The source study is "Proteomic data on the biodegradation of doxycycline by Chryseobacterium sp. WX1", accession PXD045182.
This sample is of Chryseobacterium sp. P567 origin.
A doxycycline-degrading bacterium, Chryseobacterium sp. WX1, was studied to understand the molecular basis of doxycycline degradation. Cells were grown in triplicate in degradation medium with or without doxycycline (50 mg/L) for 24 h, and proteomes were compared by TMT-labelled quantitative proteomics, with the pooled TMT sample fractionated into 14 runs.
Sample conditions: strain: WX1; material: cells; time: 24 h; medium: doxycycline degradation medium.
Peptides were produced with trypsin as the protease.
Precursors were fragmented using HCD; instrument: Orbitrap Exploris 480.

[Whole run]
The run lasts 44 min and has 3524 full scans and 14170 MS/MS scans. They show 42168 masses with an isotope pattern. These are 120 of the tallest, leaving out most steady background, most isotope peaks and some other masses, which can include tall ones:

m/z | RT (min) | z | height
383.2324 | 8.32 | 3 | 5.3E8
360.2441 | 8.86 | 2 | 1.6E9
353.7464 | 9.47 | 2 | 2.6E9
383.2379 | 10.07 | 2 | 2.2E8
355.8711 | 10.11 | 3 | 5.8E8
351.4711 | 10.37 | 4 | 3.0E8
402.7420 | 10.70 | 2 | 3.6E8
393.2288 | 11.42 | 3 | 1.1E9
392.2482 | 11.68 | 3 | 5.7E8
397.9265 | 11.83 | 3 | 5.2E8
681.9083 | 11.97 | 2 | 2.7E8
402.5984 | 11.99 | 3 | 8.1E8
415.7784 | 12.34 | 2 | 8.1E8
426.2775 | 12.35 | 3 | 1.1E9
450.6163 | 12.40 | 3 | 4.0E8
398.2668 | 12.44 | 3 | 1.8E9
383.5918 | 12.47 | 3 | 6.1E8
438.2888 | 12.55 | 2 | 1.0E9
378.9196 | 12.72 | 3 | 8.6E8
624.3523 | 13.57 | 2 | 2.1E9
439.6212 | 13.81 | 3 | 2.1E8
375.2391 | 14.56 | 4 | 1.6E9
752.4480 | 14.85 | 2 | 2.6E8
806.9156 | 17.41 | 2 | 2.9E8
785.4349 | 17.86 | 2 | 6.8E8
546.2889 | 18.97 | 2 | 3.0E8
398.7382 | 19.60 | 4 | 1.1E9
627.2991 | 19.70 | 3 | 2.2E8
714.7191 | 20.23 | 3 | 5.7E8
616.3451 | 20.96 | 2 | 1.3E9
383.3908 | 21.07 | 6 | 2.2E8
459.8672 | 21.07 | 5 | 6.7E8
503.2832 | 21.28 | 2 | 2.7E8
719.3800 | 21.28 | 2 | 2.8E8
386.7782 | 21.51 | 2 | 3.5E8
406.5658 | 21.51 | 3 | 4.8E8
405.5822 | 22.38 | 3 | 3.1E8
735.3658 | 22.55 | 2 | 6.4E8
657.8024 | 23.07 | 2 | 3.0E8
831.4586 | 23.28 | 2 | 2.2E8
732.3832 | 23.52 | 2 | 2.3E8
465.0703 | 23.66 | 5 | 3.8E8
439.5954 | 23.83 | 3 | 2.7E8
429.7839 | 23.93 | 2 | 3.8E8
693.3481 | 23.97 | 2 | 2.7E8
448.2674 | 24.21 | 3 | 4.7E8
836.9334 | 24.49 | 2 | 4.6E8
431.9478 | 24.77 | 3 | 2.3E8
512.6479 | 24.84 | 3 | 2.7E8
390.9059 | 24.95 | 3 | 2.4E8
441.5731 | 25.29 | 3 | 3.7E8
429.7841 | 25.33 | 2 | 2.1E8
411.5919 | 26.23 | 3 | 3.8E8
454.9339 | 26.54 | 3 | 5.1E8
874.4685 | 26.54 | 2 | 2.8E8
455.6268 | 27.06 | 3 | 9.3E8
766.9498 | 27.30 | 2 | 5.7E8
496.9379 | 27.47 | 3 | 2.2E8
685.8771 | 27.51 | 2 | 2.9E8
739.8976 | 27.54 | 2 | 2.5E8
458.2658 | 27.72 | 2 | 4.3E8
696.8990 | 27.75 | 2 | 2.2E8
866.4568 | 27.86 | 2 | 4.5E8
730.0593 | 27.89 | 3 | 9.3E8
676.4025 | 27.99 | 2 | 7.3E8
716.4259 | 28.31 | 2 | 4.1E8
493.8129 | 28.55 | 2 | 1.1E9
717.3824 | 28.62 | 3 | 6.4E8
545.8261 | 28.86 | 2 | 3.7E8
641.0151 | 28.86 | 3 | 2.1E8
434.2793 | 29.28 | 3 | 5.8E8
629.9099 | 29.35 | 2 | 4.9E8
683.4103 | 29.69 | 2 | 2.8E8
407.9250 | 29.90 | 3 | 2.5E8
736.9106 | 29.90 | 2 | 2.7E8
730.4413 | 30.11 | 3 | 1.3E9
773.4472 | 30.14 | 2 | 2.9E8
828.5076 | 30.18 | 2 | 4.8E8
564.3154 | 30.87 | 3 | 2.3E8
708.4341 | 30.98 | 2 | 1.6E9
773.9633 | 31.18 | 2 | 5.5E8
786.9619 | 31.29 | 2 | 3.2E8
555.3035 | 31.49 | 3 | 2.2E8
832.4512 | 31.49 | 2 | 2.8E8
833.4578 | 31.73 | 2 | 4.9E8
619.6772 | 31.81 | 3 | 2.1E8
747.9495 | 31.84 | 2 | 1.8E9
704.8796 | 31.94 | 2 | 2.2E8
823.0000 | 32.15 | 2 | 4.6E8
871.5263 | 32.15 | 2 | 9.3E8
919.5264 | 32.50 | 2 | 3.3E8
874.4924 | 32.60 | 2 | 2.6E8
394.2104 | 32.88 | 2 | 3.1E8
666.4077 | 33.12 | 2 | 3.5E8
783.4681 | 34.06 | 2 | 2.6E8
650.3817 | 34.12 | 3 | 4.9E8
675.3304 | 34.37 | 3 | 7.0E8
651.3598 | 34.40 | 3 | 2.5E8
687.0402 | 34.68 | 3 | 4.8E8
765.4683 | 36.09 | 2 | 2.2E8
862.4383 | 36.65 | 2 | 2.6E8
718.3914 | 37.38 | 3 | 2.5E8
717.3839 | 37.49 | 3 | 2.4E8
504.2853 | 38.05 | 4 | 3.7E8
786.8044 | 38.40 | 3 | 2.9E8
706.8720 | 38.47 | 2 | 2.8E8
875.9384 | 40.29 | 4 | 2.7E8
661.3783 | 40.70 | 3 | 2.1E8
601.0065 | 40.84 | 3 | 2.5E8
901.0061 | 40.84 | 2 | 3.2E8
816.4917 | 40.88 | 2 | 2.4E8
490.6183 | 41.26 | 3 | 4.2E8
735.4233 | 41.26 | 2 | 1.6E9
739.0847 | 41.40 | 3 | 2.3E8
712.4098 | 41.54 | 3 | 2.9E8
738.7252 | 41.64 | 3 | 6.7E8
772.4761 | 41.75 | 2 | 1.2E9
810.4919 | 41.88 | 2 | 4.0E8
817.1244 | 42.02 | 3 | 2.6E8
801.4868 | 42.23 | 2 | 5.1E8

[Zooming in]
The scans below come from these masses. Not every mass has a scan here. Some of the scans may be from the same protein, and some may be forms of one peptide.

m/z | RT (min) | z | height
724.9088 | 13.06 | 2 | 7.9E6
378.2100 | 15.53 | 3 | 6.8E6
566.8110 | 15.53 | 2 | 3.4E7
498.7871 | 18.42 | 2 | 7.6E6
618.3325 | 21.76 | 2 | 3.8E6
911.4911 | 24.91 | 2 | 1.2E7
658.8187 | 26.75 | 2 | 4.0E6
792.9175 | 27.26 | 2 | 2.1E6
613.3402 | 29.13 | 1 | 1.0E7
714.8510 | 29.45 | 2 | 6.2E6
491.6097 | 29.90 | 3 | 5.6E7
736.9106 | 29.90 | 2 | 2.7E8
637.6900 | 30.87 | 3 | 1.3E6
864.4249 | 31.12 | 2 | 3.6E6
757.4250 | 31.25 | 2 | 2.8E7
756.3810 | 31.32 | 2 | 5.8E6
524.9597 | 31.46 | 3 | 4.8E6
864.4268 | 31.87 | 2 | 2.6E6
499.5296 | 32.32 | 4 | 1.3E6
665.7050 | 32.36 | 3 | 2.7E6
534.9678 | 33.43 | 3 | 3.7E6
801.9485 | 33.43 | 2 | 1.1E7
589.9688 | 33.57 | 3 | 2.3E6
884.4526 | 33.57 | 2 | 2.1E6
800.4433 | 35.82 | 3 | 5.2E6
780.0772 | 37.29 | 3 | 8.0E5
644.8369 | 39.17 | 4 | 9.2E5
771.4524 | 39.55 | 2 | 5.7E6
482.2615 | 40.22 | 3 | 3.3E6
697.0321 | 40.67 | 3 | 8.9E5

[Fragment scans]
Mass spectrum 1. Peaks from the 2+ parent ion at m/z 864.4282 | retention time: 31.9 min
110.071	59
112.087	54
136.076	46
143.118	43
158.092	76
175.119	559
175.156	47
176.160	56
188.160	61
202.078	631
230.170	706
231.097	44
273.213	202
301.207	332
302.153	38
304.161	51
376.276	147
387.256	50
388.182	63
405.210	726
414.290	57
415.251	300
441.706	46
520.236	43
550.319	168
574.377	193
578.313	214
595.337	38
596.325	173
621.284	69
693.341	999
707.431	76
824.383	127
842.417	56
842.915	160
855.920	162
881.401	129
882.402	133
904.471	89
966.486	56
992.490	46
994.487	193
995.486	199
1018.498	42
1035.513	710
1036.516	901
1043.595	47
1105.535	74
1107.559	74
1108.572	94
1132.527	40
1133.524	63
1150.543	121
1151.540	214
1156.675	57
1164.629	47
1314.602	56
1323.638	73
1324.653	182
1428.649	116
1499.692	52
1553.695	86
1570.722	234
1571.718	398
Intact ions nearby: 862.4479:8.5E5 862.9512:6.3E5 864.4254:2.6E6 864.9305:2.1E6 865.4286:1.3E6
Fragment assignments: 175.119 is y1+ +R, 304.161 is y2+ +E, 405.210 is y3+ +T, 520.236 is y4+ +D, 621.284 is y5+ +T, 904.471 is y8+ +GLI, 1035.513 is y9+ +M, 1150.543 is y10+ +N(deam), 301.207 is b1+ +(tmt)-A, 415.251 is b2+ +N, 578.313 is b3+ +Y, 693.341 is b4+ +N(deam), 824.383 is b5+ +M, 881.401 is b6+ +G, 994.487 is b7+ +L, 1323.638 is b10+ +ITD, 158.092 is y1-NH3+, 388.182 is y3-NH3+, 1132.527 is y10-H2O+, 1133.524 is y10-NH3+, 273.213 is a1+, 387.256 is a2+, 550.319 is a3+, 966.486 is a7+, 855.920 is precursor-NH3++, 231.097 is internal TE, 302.153 is internal MGL, 112.087 is R-NH3 immonium, 136.076 is Y immonium, 230.170 is whole tag, 882.402 is b6+ isotope, 995.486 is b7+ isotope, 1036.516 is y9+ isotope
Best match: (tmt)-ANYN(deam)MGLITDTER
Probability: 99%
Runners-up: none
From: DNA-directed RNA polymerase subunit beta' (rpoC, A0A411DI51, Chryseobacterium indologenes)

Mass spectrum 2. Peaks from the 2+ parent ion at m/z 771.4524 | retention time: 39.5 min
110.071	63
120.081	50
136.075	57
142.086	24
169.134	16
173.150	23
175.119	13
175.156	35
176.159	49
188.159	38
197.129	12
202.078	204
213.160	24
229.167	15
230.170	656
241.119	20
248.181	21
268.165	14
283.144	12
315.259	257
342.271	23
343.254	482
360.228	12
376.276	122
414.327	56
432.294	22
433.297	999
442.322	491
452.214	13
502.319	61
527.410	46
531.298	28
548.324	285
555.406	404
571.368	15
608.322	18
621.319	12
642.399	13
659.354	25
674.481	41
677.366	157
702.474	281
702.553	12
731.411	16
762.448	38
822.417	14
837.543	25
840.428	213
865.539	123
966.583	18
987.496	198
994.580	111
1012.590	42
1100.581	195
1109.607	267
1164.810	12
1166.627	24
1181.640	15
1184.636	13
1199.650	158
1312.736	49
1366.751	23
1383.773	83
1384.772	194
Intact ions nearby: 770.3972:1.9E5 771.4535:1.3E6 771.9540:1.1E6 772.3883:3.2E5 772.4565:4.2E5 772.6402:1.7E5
Fragment assignments: 376.276 is y1+ +K(tmt), 433.297 is y2+ +G, 548.324 is y3+ +N(deam), 677.366 is y4+ +E, 840.428 is y5+ +Y, 987.496 is y6+ +F, 1100.581 is y7+ +L, 1199.650 is y8+ +V, 343.254 is b1+ +(tmt)-I, 442.322 is b2+ +V, 555.406 is b3+ +L, 702.474 is b4+ +F, 865.539 is b5+ +Y, 994.580 is b6+ +E, 1109.607 is b7+ +N(deam), 1166.627 is b8+ +G, 531.298 is y3-NH3+, 659.354 is y4-H2O+, 822.417 is y5-H2O+, 1181.640 is y8-H2O+, 315.259 is a1+, 414.327 is a2+, 527.410 is a3+, 674.481 is a4+, 837.543 is a5+, 966.583 is a6+, 762.448 is precursor-H2O++, 213.160 is internal VL, 360.228 is internal VLF, 120.081 is F immonium, 136.075 is Y immonium, 230.170 is whole tag
Best match: (tmt)-IVLFYEN(deam)GK(tmt)
Probability: 50%
Runners-up: (tmt)-IVIFYEN(deam)GK(tmt) - 50%
The I/L forms fit the peaks equally well.
From: XRE family transcriptional regulator (EU348_02665, A0A411DIE1, Chryseobacterium indologenes)

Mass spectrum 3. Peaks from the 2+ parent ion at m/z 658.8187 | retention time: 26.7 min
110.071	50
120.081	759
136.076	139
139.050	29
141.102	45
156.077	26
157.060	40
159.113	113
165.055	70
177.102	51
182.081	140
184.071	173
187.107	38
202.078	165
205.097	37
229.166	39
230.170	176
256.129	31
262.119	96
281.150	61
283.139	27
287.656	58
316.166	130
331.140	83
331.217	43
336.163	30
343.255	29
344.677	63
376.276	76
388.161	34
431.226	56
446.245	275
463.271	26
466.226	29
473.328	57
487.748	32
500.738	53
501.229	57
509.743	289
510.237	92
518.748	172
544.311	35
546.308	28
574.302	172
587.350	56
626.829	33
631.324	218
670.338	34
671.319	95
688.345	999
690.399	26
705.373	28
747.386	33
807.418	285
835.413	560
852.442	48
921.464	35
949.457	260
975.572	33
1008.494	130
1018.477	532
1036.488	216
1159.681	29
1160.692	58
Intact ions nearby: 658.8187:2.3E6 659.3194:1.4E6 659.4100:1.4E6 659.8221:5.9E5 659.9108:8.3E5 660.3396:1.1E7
Fragment assignments: 182.081 is y1+ +Y, 281.150 is y2+ +V, 331.217 is b1+ +(tmt)-T, 446.245 is b2+ +D, 574.302 is b3+ +Q, 631.324 is b4+ +G, 688.345 is b5+ +G, 835.413 is b6+ +F, 949.457 is b7+ +N, 1036.488 is b8+ +S, 670.338 is b5-H2O+, 671.319 is b5-NH3+, 1018.477 is b8-H2O+, 546.308 is a3+, 807.418 is a6+, 921.464 is a7+, 1008.494 is a8+, 159.113 is internal SV-CO, 177.102 is internal GF-CO, 187.107 is internal SV, 205.097 is internal GF, 262.119 is internal FN, 120.081 is F immonium, 136.076 is Y immonium, 230.170 is whole tag
Best match: (tmt)-TDQGGFNSVY
Probability: 99%
Runners-up: none
From: DNA-directed RNA polymerase subunit beta' (rpoC, A0A411DI51, Chryseobacterium indologenes)

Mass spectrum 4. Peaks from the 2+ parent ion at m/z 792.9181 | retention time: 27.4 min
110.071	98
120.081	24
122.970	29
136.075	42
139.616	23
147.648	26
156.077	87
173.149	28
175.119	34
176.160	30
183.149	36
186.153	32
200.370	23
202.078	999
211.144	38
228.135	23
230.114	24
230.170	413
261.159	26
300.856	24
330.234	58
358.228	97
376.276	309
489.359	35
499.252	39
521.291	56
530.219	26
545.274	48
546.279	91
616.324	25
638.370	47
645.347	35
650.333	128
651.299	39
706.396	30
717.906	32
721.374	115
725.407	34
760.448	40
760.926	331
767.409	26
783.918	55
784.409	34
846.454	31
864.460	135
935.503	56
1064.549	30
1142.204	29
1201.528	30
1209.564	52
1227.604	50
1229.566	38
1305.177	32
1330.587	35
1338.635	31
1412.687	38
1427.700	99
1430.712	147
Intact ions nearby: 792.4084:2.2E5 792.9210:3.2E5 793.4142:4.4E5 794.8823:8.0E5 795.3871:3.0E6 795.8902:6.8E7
Fragment assignments: 376.276 is y1+ +K(tmt), 638.370 is y3+ +FD, 767.409 is y4+ +E, 864.460 is y5+ +P, 935.503 is y6+ +A, 1064.549 is y7+ +E, 1227.604 is y8+ +Y, 358.228 is b1+ +(tmt)-Q, 521.291 is b2+ +Y, 650.333 is b3+ +E, 721.374 is b4+ +A, 1209.564 is b8+, 846.454 is y5-H2O+, 330.234 is a1+, 783.918 is precursor-H2O++, 784.409 is precursor-NH3++, 120.081 is F immonium, 136.075 is Y immonium, 230.170 is whole tag
Best match: (tmt)-QYEAPEFDK(tmt)
Probability: 99%
Runners-up: none
From: M3 family peptidase (EU348_13950, A0A411DPH5, Chryseobacterium indologenes)

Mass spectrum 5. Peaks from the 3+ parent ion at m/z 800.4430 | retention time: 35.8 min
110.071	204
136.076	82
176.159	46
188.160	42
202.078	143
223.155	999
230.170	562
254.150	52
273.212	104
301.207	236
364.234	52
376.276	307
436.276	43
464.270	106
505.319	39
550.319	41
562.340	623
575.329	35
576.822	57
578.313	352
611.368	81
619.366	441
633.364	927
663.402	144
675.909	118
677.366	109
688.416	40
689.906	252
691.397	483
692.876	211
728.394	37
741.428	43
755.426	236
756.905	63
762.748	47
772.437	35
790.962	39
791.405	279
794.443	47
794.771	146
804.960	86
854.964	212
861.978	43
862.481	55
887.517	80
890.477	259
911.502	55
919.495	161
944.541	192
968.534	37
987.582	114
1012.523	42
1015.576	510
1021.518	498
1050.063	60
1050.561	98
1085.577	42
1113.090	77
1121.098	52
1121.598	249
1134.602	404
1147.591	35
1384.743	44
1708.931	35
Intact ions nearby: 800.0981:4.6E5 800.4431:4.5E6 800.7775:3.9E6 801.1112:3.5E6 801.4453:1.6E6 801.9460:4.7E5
Fragment assignments: 1134.602 is y8+, 1384.743 is y10+ +HL, 692.876 is y10++, 728.394 is y11++ +A, 756.905 is y12++ +G, 1708.931 is y14+ +PV, 854.964 is y14++, 911.502 is y15++ +L, 968.534 is y16++ +N, 1050.063 is y17++ +Y, 301.207 is b1+ +(tmt)-A, 464.270 is b2+ +Y, 578.313 is b3+ +N, 691.397 is b4+ +L, 887.517 is b6+ +PV, 944.541 is b7+ +G, 1015.576 is b8+ +A, 576.822 is b9++ +H, 633.364 is b10++ +L, 772.437 is y5-H2O+, 273.212 is a1+, 436.276 is a2+, 550.319 is a3+, 663.402 is a4+, 987.582 is a8+, 794.443 is precursor-H2O+++, 794.771 is precursor-NH3+++, 254.150 is internal PVG, 575.329 is internal PVGAHL, 110.071 is H immonium, 136.076 is Y immonium, 230.170 is whole tag, 1050.561 is y17++ isotope
Best match: (tmt)-AYNLPVGAHLMVNDGEK(tmt)I
Probability: 99%
Runners-up: none
From: DNA-directed RNA polymerase subunit beta' (rpoC, A0A411DI51, Chryseobacterium indologenes)

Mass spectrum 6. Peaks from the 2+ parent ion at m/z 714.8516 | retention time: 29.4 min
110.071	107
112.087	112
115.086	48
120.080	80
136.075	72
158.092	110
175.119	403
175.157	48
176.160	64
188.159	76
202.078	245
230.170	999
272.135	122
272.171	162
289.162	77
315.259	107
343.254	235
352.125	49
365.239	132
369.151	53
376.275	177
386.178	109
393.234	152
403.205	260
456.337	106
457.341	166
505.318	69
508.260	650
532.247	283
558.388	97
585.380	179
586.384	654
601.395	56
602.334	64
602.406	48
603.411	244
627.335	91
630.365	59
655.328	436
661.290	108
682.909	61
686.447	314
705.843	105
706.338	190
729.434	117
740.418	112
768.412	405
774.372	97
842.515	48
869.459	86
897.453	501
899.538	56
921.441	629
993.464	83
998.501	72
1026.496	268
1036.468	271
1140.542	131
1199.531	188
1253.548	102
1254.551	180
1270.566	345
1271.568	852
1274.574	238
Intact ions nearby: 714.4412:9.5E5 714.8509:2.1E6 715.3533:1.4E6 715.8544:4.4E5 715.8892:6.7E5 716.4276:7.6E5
Fragment assignments: 175.119 is y1+ +R, 289.162 is y2+ +N, 403.205 is y3+ +N, 532.247 is y4+ +E, 661.290 is y5+ +E, 774.372 is y6+ +L, 921.441 is y7+ +F, 1036.468 is y8+ +D, 393.234 is b1+ +(tmt)-Y, 508.260 is b2+ +D, 655.328 is b3+ +F, 768.412 is b4+ +L, 897.453 is b5+ +E, 1026.496 is b6+ +E, 1140.542 is b7+ +N, 158.092 is y1-NH3+, 272.135 is y2-NH3+, 386.178 is y3-NH3+, 365.239 is a1+, 627.335 is a3+, 740.418 is a4+, 869.459 is a5+, 998.501 is a6+, 705.843 is precursor-H2O++, 706.338 is precursor-NH3++, 112.087 is R-NH3 immonium, 120.080 is F immonium, 136.075 is Y immonium, 230.170 is whole tag
Best match: (tmt)-YDFLEENNR
Probability: 99%
Runners-up: none
From: DNA-directed RNA polymerase subunit beta' (rpoC, A0A411DI51, Chryseobacterium indologenes)

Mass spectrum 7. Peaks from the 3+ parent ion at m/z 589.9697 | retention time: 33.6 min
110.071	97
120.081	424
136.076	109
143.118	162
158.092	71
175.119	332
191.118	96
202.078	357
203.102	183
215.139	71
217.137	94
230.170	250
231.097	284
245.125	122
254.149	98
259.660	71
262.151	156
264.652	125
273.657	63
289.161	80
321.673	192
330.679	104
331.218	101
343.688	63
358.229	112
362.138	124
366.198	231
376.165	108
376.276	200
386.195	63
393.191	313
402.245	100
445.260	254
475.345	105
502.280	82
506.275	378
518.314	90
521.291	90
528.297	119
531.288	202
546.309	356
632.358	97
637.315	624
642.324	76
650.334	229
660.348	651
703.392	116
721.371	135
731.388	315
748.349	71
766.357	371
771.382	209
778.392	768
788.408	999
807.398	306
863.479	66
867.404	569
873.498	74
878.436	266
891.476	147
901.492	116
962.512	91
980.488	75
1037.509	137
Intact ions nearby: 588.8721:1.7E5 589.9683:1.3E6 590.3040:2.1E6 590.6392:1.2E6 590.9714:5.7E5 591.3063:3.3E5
Fragment assignments: 175.119 is y1+ +R, 262.151 is y2+ +S, 393.191 is y3+ +M, 506.275 is y4+ +I, 637.315 is y5+ +M, 766.357 is y6+ +E, 867.404 is y7+ +T, 980.488 is y8+ +L, 1037.509 is y9+ +G, 331.218 is b1+ +(tmt)-T, 445.260 is b2+ +N, 546.309 is b3+ +T, 660.348 is b4+ +N, 731.388 is b5+ +A, 788.408 is b6+ +G, 901.492 is b7+ +L, 158.092 is y1-NH3+, 245.125 is y2-NH3+, 376.165 is y3-NH3+, 748.349 is y6-H2O+, 528.297 is b3-H2O+, 771.382 is b6-NH3+, 518.314 is a3+, 632.358 is a4+, 703.392 is a5+, 873.498 is a7+, 203.102 is internal TE-CO, 215.139 is internal LT, 231.097 is internal TE, 362.138 is internal TEM, 230.170 is whole tag
Best match: (tmt)-TNTNAGLTEMIMSR
Probability: 99%
Runners-up: none
From: DNA-directed RNA polymerase subunit beta' (rpoC, A0A411DI51, Chryseobacterium indologenes)

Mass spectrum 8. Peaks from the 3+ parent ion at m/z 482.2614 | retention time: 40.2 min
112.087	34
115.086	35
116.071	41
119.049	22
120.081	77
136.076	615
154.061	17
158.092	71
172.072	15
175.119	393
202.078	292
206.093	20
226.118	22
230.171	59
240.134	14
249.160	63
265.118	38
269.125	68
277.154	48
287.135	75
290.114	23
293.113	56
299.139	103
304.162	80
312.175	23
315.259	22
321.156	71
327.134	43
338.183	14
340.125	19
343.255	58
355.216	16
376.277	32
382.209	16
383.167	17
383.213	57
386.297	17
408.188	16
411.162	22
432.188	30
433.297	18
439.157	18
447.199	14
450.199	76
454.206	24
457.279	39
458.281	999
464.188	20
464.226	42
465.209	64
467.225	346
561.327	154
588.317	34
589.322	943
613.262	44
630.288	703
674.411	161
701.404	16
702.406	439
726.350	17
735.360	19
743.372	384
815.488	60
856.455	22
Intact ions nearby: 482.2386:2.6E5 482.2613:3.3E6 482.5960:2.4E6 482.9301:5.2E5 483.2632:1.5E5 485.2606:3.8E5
Fragment assignments: 175.119 is y1+ +R, 304.162 is y2+ +E, 467.225 is y3+ +Y, 630.288 is y4+ +Y, 743.372 is y5+ +I, 856.455 is y6+ +I, 343.255 is b1+ +(tmt)-L, 458.281 is b2+ +D, 589.322 is b3+ +M, 702.406 is b4+ +I, 815.488 is b5+ +I, 158.092 is y1-NH3+, 287.135 is y2-NH3+, 450.199 is y3-NH3+, 613.262 is y4-NH3+, 726.350 is y5-NH3+, 315.259 is a1+, 561.327 is a3+, 674.411 is a4+, 249.160 is internal IY-CO, 265.118 is internal YE-CO, 277.154 is internal IY, 293.113 is internal YE, 299.139 is internal YY-CO, 327.134 is internal YY, 112.087 is R-NH3 immonium, 136.076 is Y immonium, 230.171 is whole tag
Best match: (tmt)-LDMIIYYER
Probability: 99%
Runners-up: none
From: DNA-directed RNA polymerase subunit beta' (rpoC, A0A411DI51, Chryseobacterium indologenes)

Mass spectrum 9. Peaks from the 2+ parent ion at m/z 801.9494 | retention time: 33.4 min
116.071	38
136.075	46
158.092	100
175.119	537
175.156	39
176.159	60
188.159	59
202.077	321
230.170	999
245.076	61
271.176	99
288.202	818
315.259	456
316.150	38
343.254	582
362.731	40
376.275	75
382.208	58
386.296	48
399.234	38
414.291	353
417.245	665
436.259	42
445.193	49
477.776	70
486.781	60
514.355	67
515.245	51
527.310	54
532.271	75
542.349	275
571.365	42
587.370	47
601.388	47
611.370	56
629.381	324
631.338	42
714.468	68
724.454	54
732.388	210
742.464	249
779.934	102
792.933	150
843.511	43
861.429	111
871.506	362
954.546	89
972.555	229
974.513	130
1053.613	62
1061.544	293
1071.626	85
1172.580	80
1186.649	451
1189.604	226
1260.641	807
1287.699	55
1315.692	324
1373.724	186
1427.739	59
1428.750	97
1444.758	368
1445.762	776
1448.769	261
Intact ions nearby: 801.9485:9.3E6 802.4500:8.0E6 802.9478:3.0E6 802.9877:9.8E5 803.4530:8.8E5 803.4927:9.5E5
Fragment assignments: 175.119 is y1+ +R, 288.202 is y2+ +I, 417.245 is y3+ +E, 532.271 is y4+ +D, 631.338 is y5+ +V, 732.388 is y6+ +T, 861.429 is y7+ +E, 974.513 is y8+ +I, 1061.544 is y9+ +S, 1189.604 is y10+ +Q, 1260.641 is y11+ +A, 343.254 is b1+ +(tmt)-I, 414.291 is b2+ +A, 542.349 is b3+ +Q, 629.381 is b4+ +S, 742.464 is b5+ +I, 871.506 is b6+ +E, 972.555 is b7+ +T, 1071.626 is b8+ +V, 1186.649 is b9+ +D, 1315.692 is b10+ +E, 158.092 is y1-NH3+, 271.176 is y2-NH3+, 399.234 is y3-H2O+, 515.245 is y4-NH3+, 1172.580 is y10-NH3+, 611.370 is b4-H2O+, 724.454 is b5-H2O+, 954.546 is b7-H2O+, 1053.613 is b8-H2O+, 315.259 is a1+, 386.296 is a2+, 514.355 is a3+, 601.388 is a4+, 714.468 is a5+, 843.511 is a6+, 1287.699 is a10+, 245.076 is internal DE, 316.150 is internal TVD, 445.193 is internal ETVD, 230.170 is whole tag
Best match: (tmt)-IAQSIETVDEIR
Probability: 99%
Runners-up: none
From: DNA-directed RNA polymerase subunit beta' (rpoC, A0A411DI51, Chryseobacterium indologenes)

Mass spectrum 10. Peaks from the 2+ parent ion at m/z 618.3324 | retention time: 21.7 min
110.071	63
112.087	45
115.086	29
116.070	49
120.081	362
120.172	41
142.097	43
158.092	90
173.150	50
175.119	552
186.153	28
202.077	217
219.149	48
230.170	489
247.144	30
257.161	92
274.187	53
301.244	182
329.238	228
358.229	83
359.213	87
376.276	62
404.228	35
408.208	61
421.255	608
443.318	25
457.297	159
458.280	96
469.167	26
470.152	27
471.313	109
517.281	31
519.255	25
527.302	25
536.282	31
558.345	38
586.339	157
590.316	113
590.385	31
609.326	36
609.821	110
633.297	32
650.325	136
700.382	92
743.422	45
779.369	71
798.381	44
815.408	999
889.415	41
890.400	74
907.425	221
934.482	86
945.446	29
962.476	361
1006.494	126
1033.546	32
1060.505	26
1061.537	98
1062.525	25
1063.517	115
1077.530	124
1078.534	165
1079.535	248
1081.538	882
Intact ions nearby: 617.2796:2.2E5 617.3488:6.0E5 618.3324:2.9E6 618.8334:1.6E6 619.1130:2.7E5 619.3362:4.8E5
Fragment assignments: 175.119 is y1+ +R, 274.187 is y2+ +V, 421.255 is y3+ +F, 536.282 is y4+ +D, 650.325 is y5+ +N, 779.369 is y6+ +E, 907.425 is y7+ +Q, 329.238 is b1+ +(tmt)-V, 457.297 is b2+ +Q, 586.339 is b3+ +E, 700.382 is b4+ +N, 815.408 is b5+ +D, 962.476 is b6+ +F, 1061.537 is b7+ +V, 158.092 is y1-NH3+, 257.161 is y2-NH3+, 404.228 is y3-NH3+, 519.255 is y4-NH3+, 633.297 is y5-NH3+, 889.415 is y7-H2O+, 890.400 is y7-NH3+, 798.381 is b5-NH3+, 945.446 is b6-NH3+, 301.244 is a1+, 558.345 is a3+, 934.482 is a6+, 1033.546 is a7+, 609.326 is precursor-H2O++, 609.821 is precursor-NH3++, 219.149 is internal FV-CO, 247.144 is internal FV, 112.087 is R-NH3 immonium, 120.081 is F immonium, 230.170 is whole tag
Best match: (tmt)-VQENDFVR
Probability: 99%
Runners-up: none
From: DNA-directed RNA polymerase subunit beta' (rpoC, A0A411DI51, Chryseobacterium indologenes)

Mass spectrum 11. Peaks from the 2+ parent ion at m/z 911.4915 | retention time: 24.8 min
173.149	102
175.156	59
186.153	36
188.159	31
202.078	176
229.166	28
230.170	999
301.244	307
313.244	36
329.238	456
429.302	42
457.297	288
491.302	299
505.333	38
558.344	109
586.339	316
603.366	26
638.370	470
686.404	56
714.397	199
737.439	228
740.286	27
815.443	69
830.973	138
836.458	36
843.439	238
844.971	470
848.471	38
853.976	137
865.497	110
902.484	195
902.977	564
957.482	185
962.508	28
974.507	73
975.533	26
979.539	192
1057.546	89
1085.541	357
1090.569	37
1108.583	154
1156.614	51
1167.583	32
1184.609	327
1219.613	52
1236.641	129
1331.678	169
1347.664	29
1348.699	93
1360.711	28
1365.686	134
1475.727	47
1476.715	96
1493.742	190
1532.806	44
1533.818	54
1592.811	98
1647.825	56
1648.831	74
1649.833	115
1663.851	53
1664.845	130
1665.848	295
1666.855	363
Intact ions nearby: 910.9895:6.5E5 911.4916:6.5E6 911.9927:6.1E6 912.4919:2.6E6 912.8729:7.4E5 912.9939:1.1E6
Fragment assignments: 491.302 is y2+ +K(tmt)D, 638.370 is y3+ +F, 737.439 is y4+ +V, 865.497 is y5+ +Q, 979.539 is y6+ +N, 1108.583 is y7+ +E, 1236.641 is y8+ +Q, 1365.686 is y9+ +E, 1493.742 is y10+ +Q, 329.238 is b1+ +(tmt)-V, 457.297 is b2+ +Q, 586.339 is b3+ +E, 714.397 is b4+ +Q, 843.439 is b5+ +E, 957.482 is b6+ +N, 1085.541 is b7+ +Q, 1184.609 is b8+ +V, 1331.678 is b9+ +F, 844.971 is b10++ +K(tmt), 848.471 is y5-NH3+, 962.508 is y6-NH3+, 1090.569 is y7-H2O+, 1219.613 is y8-NH3+, 1347.664 is y9-H2O+, 1475.727 is y10-H2O+, 1476.715 is y10-NH3+, 1167.583 is b8-NH3+, 836.458 is b10-NH3++, 301.244 is a1+, 429.302 is a2+, 558.344 is a3+, 686.404 is a4+, 815.443 is a5+, 1057.546 is a7+, 1156.614 is a8+, 902.484 is precursor-H2O++, 902.977 is precursor-NH3++, 505.333 is internal FK(tmt), 230.170 is whole tag
Best match: (tmt)-VQEQENQVFK(tmt)D
Probability: 99%
Runners-up: none
From: GMP reductase (guaC, A0ABN7CFP9, Chryseobacterium gambrini)

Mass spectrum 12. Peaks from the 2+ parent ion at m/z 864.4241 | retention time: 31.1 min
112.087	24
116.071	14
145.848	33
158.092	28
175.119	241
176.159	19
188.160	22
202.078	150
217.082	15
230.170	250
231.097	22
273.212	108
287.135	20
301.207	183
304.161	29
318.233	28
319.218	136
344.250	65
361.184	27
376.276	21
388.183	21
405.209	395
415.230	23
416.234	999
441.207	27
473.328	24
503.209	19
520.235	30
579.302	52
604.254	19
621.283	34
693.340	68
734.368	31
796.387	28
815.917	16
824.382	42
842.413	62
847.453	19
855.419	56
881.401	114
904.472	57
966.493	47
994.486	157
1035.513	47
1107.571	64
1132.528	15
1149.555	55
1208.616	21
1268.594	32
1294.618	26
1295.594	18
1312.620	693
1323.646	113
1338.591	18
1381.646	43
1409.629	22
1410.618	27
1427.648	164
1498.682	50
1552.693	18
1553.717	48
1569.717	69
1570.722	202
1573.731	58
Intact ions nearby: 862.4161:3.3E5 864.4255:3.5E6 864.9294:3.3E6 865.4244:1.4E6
The same precursor as scan 1. A modification may sit on another residue here, which would move the fragments between the two sites. The peaks in common include that scan's b10+, y1+, y2+, y3+, y4+, y5+, y8+ and y9+.
Fragment assignments: 175.119 is y1+ +R, 304.161 is y2+ +E, 405.209 is y3+ +T, 520.235 is y4+ +D, 621.283 is y5+ +T, 734.368 is y6+ +I, 847.453 is y7+ +L, 904.472 is y8+ +G, 1035.513 is y9+ +M, 1149.555 is y10+ +N, 1312.620 is y11+ +Y, 1427.648 is y12+ +N(deam), 301.207 is b1+ +(tmt)-A, 416.234 is b2+ +N(deam), 579.302 is b3+ +Y, 693.340 is b4+ +N, 824.382 is b5+ +M, 881.401 is b6+ +G, 994.486 is b7+ +L, 1107.571 is b8+ +I, 1208.616 is b9+ +T, 1323.646 is b10+ +D, 158.092 is y1-NH3+, 287.135 is y2-NH3+, 388.183 is y3-NH3+, 503.209 is y4-NH3+, 604.254 is y5-NH3+, 1132.528 is y10-NH3+, 1294.618 is y11-H2O+, 1295.594 is y11-NH3+, 1409.629 is y12-H2O+, 1410.618 is y12-NH3+, 273.212 is a1+, 796.387 is a5+, 966.493 is a7+, 855.419 is precursor-H2O++, 217.082 is internal TD, 231.097 is internal TE, 112.087 is R-NH3 immonium, 230.170 is whole tag
Best match: (tmt)-AN(deam)YNMGLITDTER
Probability: 99%
Runners-up: none
From: DNA-directed RNA polymerase subunit beta' (rpoC, A0A411DI51, Chryseobacterium indologenes)

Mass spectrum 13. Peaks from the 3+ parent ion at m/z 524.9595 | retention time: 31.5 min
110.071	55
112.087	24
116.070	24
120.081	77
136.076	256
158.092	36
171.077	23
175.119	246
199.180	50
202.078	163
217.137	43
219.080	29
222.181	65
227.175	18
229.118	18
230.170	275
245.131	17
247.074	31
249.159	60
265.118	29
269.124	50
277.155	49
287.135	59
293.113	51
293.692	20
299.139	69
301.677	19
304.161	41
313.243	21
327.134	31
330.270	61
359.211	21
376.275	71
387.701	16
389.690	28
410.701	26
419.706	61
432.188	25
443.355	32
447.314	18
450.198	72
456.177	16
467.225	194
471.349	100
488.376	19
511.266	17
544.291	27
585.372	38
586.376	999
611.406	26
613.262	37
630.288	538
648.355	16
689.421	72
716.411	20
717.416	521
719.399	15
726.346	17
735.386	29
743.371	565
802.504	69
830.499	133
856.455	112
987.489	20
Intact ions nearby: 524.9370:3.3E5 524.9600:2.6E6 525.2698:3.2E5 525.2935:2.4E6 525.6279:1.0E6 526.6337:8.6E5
Against scan 8, this peptide measures about 128.09 Da heavier. Shared peaks include scan 8's y1+, y2+, y3+, y4+, y5+ and y6+. Moved by the same mass: that scan's b1+ to 471.349 (b2+ here), b2+ to 586.376 (b3+ here), b3+ to 717.416 (b4+ here), b4+ to 830.499 (b5+ here).
Fragment assignments: 175.119 is y1+ +R, 304.161 is y2+ +E, 467.225 is y3+ +Y, 630.288 is y4+ +Y, 743.371 is y5+ +I, 856.455 is y6+ +I, 987.489 is y7+ +M, 471.349 is b2+ +K(tmt)L, 586.376 is b3+ +D, 293.692 is b3++, 717.416 is b4+ +M, 359.211 is b4++, 830.499 is b5+ +I, 158.092 is y1-NH3+, 287.135 is y2-NH3+, 450.198 is y3-NH3+, 613.262 is y4-NH3+, 726.346 is y5-NH3+, 227.175 is b2-H2O++, 330.270 is a1+, 443.355 is a2+, 689.421 is a4+, 802.504 is a5+, 217.137 is internal MI-CO, 219.080 is internal DM-CO, 229.118 is internal LD, 245.131 is internal MI, 247.074 is internal DM, 249.159 is internal IY-CO, 265.118 is internal YE-CO, 277.155 is internal IY, 293.113 is internal YE, 299.139 is internal YY-CO, 327.134 is internal YY, 456.177 is internal YYE, 112.087 is R-NH3 immonium, 136.076 is Y immonium, 230.170 is whole tag
Best match: K(tmt)LDMIIYYER
Probability: 90%
Runners-up: (tmt)-KLDMIIYYER - 5%
Localization is not certain.
From: DNA-directed RNA polymerase subunit beta' (rpoC, A0A411DI51, Chryseobacterium indologenes)

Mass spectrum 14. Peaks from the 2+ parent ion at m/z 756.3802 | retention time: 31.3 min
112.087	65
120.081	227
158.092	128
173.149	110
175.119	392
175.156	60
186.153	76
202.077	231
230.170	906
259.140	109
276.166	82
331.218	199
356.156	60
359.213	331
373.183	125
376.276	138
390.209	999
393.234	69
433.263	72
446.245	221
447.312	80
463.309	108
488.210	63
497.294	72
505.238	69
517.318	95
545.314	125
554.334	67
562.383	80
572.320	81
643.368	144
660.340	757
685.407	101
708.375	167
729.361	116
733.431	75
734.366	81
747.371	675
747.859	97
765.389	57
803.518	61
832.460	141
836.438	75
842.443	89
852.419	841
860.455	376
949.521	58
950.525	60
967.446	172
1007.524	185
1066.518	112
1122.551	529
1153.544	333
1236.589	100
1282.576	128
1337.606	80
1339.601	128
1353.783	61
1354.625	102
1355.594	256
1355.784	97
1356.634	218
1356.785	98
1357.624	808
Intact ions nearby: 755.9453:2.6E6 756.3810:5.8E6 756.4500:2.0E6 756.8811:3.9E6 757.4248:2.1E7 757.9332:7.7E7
Fragment assignments: 175.119 is y1+ +R, 276.166 is y2+ +T, 390.209 is y3+ +N, 505.238 is y4+ +D, 765.389 is y6+ +LF, 852.419 is y7+ +S, 967.446 is y8+ +D, 1066.518 is y9+ +V, 1153.544 is y10+ +S, 359.213 is b1+ +(tmt)-E, 446.245 is b2+ +S, 545.314 is b3+ +V, 660.340 is b4+ +D, 747.371 is b5+ +S, 860.455 is b6+ +L, 1007.524 is b7+ +F, 1122.551 is b8+ +D, 1236.589 is b9+ +N, 158.092 is y1-NH3+, 259.140 is y2-NH3+, 373.183 is y3-NH3+, 488.210 is y4-NH3+, 729.361 is b5-H2O+, 842.443 is b6-H2O+, 331.218 is a1+, 517.318 is a3+, 832.460 is a6+, 747.859 is precursor-NH3++, 112.087 is R-NH3 immonium, 120.081 is F immonium, 230.170 is whole tag
Best match: (tmt)-ESVDSLFDNTR
Probability: 99%
Runners-up: none
From: DNA-directed RNA polymerase subunit beta' (rpoC, A0A411DI51, Chryseobacterium indologenes)

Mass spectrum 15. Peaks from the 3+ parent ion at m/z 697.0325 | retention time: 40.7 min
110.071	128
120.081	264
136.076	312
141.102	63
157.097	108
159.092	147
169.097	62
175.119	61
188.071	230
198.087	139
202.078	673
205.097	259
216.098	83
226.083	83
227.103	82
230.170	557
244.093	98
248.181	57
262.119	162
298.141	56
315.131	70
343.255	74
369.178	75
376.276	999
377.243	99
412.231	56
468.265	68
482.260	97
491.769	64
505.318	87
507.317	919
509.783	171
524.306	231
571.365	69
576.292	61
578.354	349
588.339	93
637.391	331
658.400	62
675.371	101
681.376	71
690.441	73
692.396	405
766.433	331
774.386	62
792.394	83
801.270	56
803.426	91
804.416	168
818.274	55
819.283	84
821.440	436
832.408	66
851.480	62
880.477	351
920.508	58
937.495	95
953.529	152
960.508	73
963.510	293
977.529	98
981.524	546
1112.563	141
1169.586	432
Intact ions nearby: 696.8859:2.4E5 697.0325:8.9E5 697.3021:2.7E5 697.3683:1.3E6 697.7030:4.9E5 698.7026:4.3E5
Fragment assignments: 376.276 is y1+ +K(tmt), 507.317 is y2+ +M, 578.354 is y3+ +A, 692.396 is y4+ +N, 821.440 is y5+ +E, 920.508 is y6+ +V, 977.529 is y7+ +G, 377.243 is b1+ +(tmt)-F, 524.306 is b2+ +F, 637.391 is b3+ +I, 766.433 is b4+ +E, 880.477 is b6+ +GG, 981.524 is b7+ +T, 1112.563 is b8+ +M, 1169.586 is b9+ +G, 675.371 is y4-NH3+, 803.426 is y5-H2O+, 804.416 is y5-NH3+, 960.508 is y7-NH3+, 774.386 is y13-H2O++, 963.510 is b7-H2O+, 953.529 is a7+, 157.097 is internal GV, 198.087 is internal GGT-H2O, 216.098 is internal GGT, 226.083 is internal EN-H2O, 244.093 is internal EN, 315.131 is internal ENA, 120.081 is F immonium, 230.170 is whole tag
Best match: (tmt)-FFIEGGTMGVENAMK(tmt)
Probability: 99%
Runners-up: none
From: L-lysine-epsilon aminotransferase (EU348_22120, A0A411DTT3, Chryseobacterium indologenes)

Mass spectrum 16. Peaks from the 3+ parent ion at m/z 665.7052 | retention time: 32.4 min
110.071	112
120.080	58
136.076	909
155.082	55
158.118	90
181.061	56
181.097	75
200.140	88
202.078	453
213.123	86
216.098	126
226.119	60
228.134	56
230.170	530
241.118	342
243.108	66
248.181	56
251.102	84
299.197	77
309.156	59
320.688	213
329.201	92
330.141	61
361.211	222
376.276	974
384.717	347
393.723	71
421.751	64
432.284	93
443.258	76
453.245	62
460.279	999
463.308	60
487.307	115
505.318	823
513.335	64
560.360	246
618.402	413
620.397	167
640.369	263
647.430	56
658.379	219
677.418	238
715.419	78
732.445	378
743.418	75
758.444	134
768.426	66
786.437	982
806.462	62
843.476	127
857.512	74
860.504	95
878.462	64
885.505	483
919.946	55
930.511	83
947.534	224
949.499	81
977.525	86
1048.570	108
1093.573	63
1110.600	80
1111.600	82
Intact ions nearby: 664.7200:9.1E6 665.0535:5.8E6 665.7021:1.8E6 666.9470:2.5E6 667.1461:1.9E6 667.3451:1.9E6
Fragment assignments: 376.276 is y1+ +K(tmt), 505.318 is y2+ +E, 618.402 is y3+ +L, 732.445 is y4+ +N, 860.504 is y5+ +Q, 947.534 is y6+ +S, 1110.600 is y7+ +Y, 361.211 is b1+ +(tmt)-M, 460.279 is b2+ +V, 658.379 is b4+ +PT, 786.437 is b5+ +Q, 885.505 is b6+ +V, 1048.570 is b7+ +Y, 487.307 is y2-H2O+, 715.419 is y4-NH3+, 843.476 is y5-NH3+, 421.751 is y5-H2O++, 930.511 is y6-NH3+, 1093.573 is y7-NH3+, 640.369 is b4-H2O+, 432.284 is a2+, 758.444 is a5+, 857.512 is a6+, 200.140 is internal QV-CO, 216.098 is internal SQ, 228.134 is internal QV, 243.108 is internal QN, 251.102 is internal YS, 330.141 is internal SQN, 136.076 is Y immonium, 230.170 is whole tag, 1111.600 is y7+ isotope
Best match: (tmt)-MVPTQVYSQNLEK(tmt)
Probability: 99%
Runners-up: none
From: Lipoprotein (EU348_18385, A0A411DRR8, Chryseobacterium indologenes)

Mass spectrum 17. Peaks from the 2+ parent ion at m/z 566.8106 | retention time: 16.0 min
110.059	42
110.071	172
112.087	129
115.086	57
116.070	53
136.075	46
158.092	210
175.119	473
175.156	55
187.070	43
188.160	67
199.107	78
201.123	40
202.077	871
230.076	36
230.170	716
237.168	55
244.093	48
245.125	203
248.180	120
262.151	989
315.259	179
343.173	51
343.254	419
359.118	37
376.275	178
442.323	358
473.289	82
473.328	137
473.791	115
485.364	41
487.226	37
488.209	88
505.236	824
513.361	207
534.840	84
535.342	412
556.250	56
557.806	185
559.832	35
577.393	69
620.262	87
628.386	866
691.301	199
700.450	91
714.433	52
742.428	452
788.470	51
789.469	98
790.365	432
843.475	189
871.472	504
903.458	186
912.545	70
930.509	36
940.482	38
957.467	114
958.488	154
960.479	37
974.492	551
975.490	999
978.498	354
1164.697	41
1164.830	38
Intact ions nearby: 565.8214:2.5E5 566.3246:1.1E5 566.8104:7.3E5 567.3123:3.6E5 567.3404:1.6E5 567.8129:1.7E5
Fragment assignments: 175.119 is y1+ +R, 262.151 is y2+ +S, 505.236 is y4+ +NE, 620.262 is y5+ +D, 691.301 is y6+ +A, 790.365 is y7+ +V, 343.254 is b1+ +(tmt)-L, 442.323 is b2+ +V, 513.361 is b3+ +A, 628.386 is b4+ +D, 742.428 is b5+ +N, 871.472 is b6+ +E, 158.092 is y1-NH3+, 245.125 is y2-NH3+, 487.226 is y4-H2O+, 488.209 is y4-NH3+, 315.259 is a1+, 485.364 is a3+, 714.433 is a5+, 843.475 is a6+, 557.806 is precursor-H2O++, 187.070 is internal AD, 230.076 is internal DN, 244.093 is internal NE, 359.118 is internal DNE, 112.087 is R-NH3 immonium, 230.170 is whole tag
Best match: (tmt)-LVADNESR
Probability: 99%
Runners-up: none
From: DNA-directed RNA polymerase subunit beta' (rpoC, A0A411DI51, Chryseobacterium indologenes)

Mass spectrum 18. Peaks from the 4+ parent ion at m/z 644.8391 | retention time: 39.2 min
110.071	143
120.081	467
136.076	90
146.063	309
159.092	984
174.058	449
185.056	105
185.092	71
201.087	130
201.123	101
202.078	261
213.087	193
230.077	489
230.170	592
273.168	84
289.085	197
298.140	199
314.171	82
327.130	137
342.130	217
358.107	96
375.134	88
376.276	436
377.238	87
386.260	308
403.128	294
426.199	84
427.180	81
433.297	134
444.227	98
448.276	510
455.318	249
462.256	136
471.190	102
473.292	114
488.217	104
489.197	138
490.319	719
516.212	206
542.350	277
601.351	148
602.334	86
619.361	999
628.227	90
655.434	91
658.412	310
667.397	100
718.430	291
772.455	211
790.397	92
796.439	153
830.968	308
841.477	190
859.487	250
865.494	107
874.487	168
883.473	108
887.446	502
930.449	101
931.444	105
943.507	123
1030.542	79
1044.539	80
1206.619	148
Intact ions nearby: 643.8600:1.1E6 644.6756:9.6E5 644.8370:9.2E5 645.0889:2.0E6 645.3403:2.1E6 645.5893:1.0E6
Fragment assignments: 376.276 is y1+ +K(tmt), 490.319 is y2+ +N, 619.361 is y3+ +E, 718.430 is y4+ +V, 865.494 is y5+ +F, 1206.619 is y8+ +PDE, 830.968 is y10++ +PK(tmt), 874.487 is y11++ +S, 174.058 is b1+ +(ac)-M, 289.085 is b2+ +D, 403.128 is b3+ +N, 516.212 is b4+ +I, 473.292 is y2-NH3+, 601.351 is y3-H2O+, 602.334 is y3-NH3+, 628.227 is b5-NH3+, 146.063 is a1+, 375.134 is a3+, 488.217 is a4+, 314.171 is internal IEA, 342.130 is internal PDE, 489.197 is internal PDEF, 542.350 is internal SPK(tmt), 655.434 is internal LSPK(tmt), 667.397 is internal PK(tmt)PD, 796.439 is internal PK(tmt)PDE, 943.507 is internal PK(tmt)PDEF, 120.081 is F immonium, 230.170 is whole tag
Best match: (ac)-MDNIEALSPK(tmt)PDEFVENK(tmt)
Probability: 99%
Runners-up: none
From: MFS transporter (EU348_14865, A0A411DPW0, Chryseobacterium indologenes)

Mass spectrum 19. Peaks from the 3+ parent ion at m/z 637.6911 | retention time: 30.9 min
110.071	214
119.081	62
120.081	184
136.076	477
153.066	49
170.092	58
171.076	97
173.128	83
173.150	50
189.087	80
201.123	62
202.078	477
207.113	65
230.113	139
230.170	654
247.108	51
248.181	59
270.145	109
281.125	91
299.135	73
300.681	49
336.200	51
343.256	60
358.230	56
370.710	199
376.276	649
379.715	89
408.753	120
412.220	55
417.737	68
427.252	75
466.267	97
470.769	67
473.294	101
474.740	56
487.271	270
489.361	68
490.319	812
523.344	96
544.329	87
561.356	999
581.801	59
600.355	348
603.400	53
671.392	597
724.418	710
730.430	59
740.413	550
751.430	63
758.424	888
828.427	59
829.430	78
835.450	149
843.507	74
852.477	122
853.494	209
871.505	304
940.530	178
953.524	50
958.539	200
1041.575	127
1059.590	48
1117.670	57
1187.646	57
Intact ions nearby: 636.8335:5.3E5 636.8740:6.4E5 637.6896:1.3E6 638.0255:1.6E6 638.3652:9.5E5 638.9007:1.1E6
Fragment assignments: 376.276 is y1+ +K(tmt), 490.319 is y2+ +N, 561.356 is y3+ +A, 724.418 is y4+ +Y, 852.477 is y5+ +Q, 953.524 is y6+ +T, 358.230 is b1+ +(tmt)-Q, 487.271 is b2+ +E, 600.355 is b3+ +L, 671.392 is b4+ +A, 758.424 is b5+ +S, 871.505 is b6+ +L, 958.539 is b7+ +S, 1059.590 is b8+ +T, 1187.646 is b9+ +Q, 473.294 is y2-NH3+, 544.329 is y3-NH3+, 835.450 is y5-NH3+, 740.413 is b5-H2O+, 853.494 is b6-H2O+, 940.530 is b7-H2O+, 1041.575 is b8-H2O+, 730.430 is a5+, 171.076 is internal ST-H2O, 173.128 is internal SL-CO, 189.087 is internal ST, 201.123 is internal SL, 230.113 is internal TQ, 136.076 is Y immonium, 230.170 is whole tag
Best match: (tmt)-QELASLSTQYANK(tmt)
Probability: 99%
Runners-up: none
From: M3 family peptidase (EU348_13950, A0A411DPH5, Chryseobacterium indologenes)

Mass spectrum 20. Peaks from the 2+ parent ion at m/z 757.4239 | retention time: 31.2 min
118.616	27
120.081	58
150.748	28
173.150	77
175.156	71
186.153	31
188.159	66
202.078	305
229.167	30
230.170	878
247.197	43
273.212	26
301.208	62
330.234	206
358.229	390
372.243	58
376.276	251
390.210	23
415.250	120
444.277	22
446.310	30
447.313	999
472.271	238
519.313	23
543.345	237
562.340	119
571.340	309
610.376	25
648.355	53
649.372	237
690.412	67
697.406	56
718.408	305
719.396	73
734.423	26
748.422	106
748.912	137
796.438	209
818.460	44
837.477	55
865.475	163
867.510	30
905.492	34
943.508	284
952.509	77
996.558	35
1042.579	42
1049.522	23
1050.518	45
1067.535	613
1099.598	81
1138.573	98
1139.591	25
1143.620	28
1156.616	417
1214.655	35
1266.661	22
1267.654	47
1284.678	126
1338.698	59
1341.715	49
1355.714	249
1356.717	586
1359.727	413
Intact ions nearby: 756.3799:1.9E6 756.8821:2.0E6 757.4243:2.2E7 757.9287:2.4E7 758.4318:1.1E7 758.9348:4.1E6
Fragment assignments: 376.276 is y1+ +K(tmt), 447.313 is y2+ +A, 562.340 is y3+ +D, 649.372 is y4+ +S, 796.438 is y5+ +F, 943.508 is y6+ +F, 1042.579 is y7+ +V, 1099.598 is y8+ +G, 1156.616 is y9+ +G, 358.229 is b1+ +(tmt)-Q, 415.250 is b2+ +G, 472.271 is b3+ +G, 571.340 is b4+ +V, 718.408 is b5+ +F, 865.475 is b6+ +F, 952.509 is b7+ +S, 1067.535 is b8+ +D, 1138.573 is b9+ +A, 390.210 is y5-NH3++, 1139.591 is y9-NH3+, 1049.522 is b8-H2O+, 1050.518 is b8-NH3+, 330.234 is a1+, 444.277 is a3+, 543.345 is a4+, 690.412 is a5+, 837.477 is a6+, 748.422 is precursor-H2O++, 748.912 is precursor-NH3++, 120.081 is F immonium, 230.170 is whole tag
Best match: (tmt)-QGGVFFSDAK(tmt)
Probability: 99%
Runners-up: none
From: M3 family peptidase (EU348_13950, A0A411DPH5, Chryseobacterium indologenes)

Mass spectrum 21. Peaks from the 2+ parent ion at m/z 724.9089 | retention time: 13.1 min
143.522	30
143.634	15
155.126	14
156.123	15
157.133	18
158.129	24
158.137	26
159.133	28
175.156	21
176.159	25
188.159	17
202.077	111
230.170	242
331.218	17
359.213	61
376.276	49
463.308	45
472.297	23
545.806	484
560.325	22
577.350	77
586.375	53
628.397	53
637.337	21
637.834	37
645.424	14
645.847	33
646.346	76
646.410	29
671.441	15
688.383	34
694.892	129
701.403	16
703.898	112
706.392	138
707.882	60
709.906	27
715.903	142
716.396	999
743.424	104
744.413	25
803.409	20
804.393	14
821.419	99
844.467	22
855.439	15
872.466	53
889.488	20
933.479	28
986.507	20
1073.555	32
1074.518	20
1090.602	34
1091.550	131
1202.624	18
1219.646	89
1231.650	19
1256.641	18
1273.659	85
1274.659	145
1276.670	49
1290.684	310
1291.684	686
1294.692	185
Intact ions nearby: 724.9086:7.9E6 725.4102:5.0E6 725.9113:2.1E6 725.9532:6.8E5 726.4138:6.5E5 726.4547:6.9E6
Fragment assignments: 376.276 is y1+ +K(tmt), 463.308 is y2+ +S, 577.350 is y3+ +N, 706.392 is y4+ +E, 821.419 is y5+ +D, 1090.602 is y7+ +LR, 545.806 is y7++, 359.213 is b1+ +(tmt)-E, 472.297 is b2+ +L, 628.397 is b3+ +R, 743.424 is b4+ +D, 872.466 is b5+ +E, 986.507 is b6+ +N, 560.325 is y3-NH3+, 688.383 is y4-H2O+, 803.409 is y5-H2O+, 804.393 is y5-NH3+, 855.439 is b5-NH3+, 331.218 is a1+, 844.467 is a5+, 715.903 is precursor-H2O++, 716.396 is precursor-NH3++, 230.170 is whole tag
Best match: (tmt)-ELRDENSK(tmt)
Probability: 99%
Runners-up: none
From: DNA-directed RNA polymerase subunit beta' (rpoC, A0A411DI51, Chryseobacterium indologenes)

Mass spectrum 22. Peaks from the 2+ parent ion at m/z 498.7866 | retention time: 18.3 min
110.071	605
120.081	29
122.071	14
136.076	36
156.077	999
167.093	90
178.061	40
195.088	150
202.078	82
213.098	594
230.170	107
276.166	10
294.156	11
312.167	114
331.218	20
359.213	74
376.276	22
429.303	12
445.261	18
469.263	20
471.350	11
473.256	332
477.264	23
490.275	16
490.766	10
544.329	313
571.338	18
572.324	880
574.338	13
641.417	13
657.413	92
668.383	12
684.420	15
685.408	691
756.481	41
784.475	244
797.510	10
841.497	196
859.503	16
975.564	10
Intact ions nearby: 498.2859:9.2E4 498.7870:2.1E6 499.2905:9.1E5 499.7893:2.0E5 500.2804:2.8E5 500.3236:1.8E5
Fragment assignments: 156.077 is y1+ +H, 213.098 is y2+ +G, 312.167 is y3+ +V, 359.213 is b1+ +(tmt)-E, 473.256 is b2+ +N, 572.324 is b3+ +V, 685.408 is b4+ +I, 784.475 is b5+ +V, 841.497 is b6+ +G, 195.088 is y2-H2O+, 294.156 is y3-H2O+, 668.383 is b4-NH3+, 331.218 is a1+, 445.261 is a2+, 544.329 is a3+, 657.413 is a4+, 756.481 is a5+, 490.275 is precursor-NH3++, 110.071 is H immonium, 230.170 is whole tag
Best match: (tmt)-ENVIVGH
Probability: 99%
Runners-up: none
From: DNA-directed RNA polymerase subunit beta' (rpoC, A0A411DI51, Chryseobacterium indologenes)

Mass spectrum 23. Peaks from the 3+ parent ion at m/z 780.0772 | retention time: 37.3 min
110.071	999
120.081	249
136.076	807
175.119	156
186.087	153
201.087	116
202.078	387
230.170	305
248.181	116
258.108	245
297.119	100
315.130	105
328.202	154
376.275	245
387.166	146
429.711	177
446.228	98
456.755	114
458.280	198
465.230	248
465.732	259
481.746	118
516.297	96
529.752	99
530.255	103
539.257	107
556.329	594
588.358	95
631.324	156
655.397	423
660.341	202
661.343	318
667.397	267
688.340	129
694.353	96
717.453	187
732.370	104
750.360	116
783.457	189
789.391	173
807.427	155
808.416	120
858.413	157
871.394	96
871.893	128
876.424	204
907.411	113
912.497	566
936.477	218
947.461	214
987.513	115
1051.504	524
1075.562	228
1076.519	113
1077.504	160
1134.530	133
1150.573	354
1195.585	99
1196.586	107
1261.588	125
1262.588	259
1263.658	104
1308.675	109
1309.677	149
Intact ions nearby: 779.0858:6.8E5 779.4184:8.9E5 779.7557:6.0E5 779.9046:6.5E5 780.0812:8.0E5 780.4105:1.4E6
Fragment assignments: 175.119 is y1+ +R, 694.353 is y5+, 936.477 is y7+ +EI, 1051.504 is y8+ +N(deam), 1150.573 is y9+ +V, 1263.658 is y10+ +L, 556.329 is b4+, 655.397 is b5+ +V, 783.457 is b6+ +Q, 912.497 is b7+ +E, 1075.562 is b8+ +Y, 136.076 is Y immonium, 230.170 is whole tag
Best match: (tmt)-GPTAVQEYLVN(deam)EIQEVYR
Probability: 99%
Runners-up: none
From: DNA-directed RNA polymerase subunit beta' (rpoC, A0A411DI51, Chryseobacterium indologenes)

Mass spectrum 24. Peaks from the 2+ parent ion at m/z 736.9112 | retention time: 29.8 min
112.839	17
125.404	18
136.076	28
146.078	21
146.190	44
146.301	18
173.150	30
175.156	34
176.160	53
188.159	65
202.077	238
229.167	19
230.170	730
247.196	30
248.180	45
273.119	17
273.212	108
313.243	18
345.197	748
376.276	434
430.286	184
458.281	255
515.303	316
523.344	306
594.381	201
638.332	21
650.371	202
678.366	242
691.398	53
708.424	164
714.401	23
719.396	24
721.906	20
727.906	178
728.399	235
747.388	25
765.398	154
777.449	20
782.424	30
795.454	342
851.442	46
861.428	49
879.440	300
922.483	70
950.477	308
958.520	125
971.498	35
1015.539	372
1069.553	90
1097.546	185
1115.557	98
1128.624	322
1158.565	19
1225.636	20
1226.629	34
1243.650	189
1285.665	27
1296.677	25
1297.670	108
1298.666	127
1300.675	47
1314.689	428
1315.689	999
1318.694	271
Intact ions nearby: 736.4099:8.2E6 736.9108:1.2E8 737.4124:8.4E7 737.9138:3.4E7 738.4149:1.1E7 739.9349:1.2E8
Fragment assignments: 376.276 is y1+ +K(tmt), 523.344 is y2+ +F, 594.381 is y3+ +A, 708.424 is y4+ +N, 795.454 is y5+ +S, 958.520 is y6+ +Y, 1015.539 is y7+ +G, 1128.624 is y8+ +L, 345.197 is b1+ +(tmt)-D, 458.281 is b2+ +L, 515.303 is b3+ +G, 678.366 is b4+ +Y, 765.398 is b5+ +S, 879.440 is b6+ +N, 950.477 is b7+ +A, 1097.546 is b8+ +F, 691.398 is y4-NH3+, 777.449 is y5-H2O+, 747.388 is b5-H2O+, 861.428 is b6-H2O+, 430.286 is a2+, 650.371 is a4+, 851.442 is a6+, 922.483 is a7+, 1069.553 is a8+, 727.906 is precursor-H2O++, 728.399 is precursor-NH3++, 273.119 is internal SNA, 136.076 is Y immonium, 230.170 is whole tag
Best match: (tmt)-DLGYSNAFK(tmt)
Probability: 99%
Runners-up: none
From: DNA-directed RNA polymerase subunit beta' (rpoC, A0A411DI51, Chryseobacterium indologenes)

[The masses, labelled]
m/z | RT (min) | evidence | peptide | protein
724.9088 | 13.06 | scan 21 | (tmt)-ELRDENSK(tmt) | rpoC
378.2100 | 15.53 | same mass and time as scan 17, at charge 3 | (tmt)-LVADNESR | rpoC
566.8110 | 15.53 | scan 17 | (tmt)-LVADNESR | rpoC
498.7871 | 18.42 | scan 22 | (tmt)-ENVIVGH | rpoC
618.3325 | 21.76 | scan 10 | (tmt)-VQENDFVR | rpoC
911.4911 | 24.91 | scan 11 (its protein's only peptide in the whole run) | (tmt)-VQEQENQVFK(tmt)D | guaC (rests on one peptide)
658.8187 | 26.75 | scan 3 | (tmt)-TDQGGFNSVY | rpoC
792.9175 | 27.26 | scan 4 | (tmt)-QYEAPEFDK(tmt) | M3 family peptidase (A0A411DPH5)
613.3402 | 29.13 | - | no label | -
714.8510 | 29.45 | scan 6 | (tmt)-YDFLEENNR | rpoC
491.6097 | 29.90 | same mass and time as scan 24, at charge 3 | (tmt)-DLGYSNAFK(tmt) | rpoC
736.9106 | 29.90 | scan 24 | (tmt)-DLGYSNAFK(tmt) | rpoC
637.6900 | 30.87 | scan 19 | (tmt)-QELASLSTQYANK(tmt) | M3 family peptidase (A0A411DPH5)
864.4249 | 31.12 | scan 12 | (tmt)-AN(deam)YNMGLITDTER | rpoC
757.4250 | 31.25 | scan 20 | (tmt)-QGGVFFSDAK(tmt) | M3 family peptidase (A0A411DPH5)
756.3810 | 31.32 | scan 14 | (tmt)-ESVDSLFDNTR | rpoC
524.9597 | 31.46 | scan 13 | K(tmt)LDMIIYYER (site uncertain) | rpoC
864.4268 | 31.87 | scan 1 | (tmt)-ANYN(deam)MGLITDTER | rpoC
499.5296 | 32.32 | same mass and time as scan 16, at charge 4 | (tmt)-MVPTQVYSQNLEK(tmt) | Lipoprotein (A0A411DRR8)
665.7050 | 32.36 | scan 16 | (tmt)-MVPTQVYSQNLEK(tmt) | Lipoprotein (A0A411DRR8)
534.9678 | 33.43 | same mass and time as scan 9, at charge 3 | (tmt)-IAQSIETVDEIR | rpoC
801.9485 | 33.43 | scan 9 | (tmt)-IAQSIETVDEIR | rpoC
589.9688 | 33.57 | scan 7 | (tmt)-TNTNAGLTEMIMSR | rpoC
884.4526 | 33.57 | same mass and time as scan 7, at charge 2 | (tmt)-TNTNAGLTEMIMSR | rpoC
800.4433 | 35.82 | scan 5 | (tmt)-AYNLPVGAHLMVNDGEK(tmt)I | rpoC
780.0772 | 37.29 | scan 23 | (tmt)-GPTAVQEYLVN(deam)EIQEVYR | rpoC
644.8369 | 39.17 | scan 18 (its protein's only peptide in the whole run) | (ac)-MDNIEALSPK(tmt)PDEFVENK(tmt) | MFS transporter (A0A411DPW0) (rests on one peptide)
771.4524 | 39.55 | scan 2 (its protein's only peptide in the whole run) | (tmt)-IVLFYEN(deam)GK(tmt) (I or L uncertain) | XRE family transcriptional regulator (A0A411DIE1) (rests on one peptide)
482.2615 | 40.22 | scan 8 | (tmt)-LDMIIYYER | rpoC
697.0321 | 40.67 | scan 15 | (tmt)-FFIEGGTMGVENAMK(tmt) | L-lysine-epsilon aminotransferase (A0A411DTT3)

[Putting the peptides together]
- Scans 1, 3, 5, 6, 7, 8, 9, 10, 12, 13, 14, 17, 21, 22, 23 and 24: 15 peptides of DNA-directed RNA polymerase subunit beta' (rpoC, A0A411DI51, Chryseobacterium indologenes). These scans cover residues 127-136, 315-325, 638-646, 666-690, 699-712, 715-724, 995-1002, 1098-1115, 1197-1204, 1224-1241, 1282-1290, 1316-1323 and 1389-1395 of its 1421 residues.
- Scans 4, 19 and 20: 3 peptides of M3 family peptidase (EU348_13950, A0A411DPH5, Chryseobacterium indologenes). These scans cover residues 50-58, 195-207 and 214-223 of its 713 residues.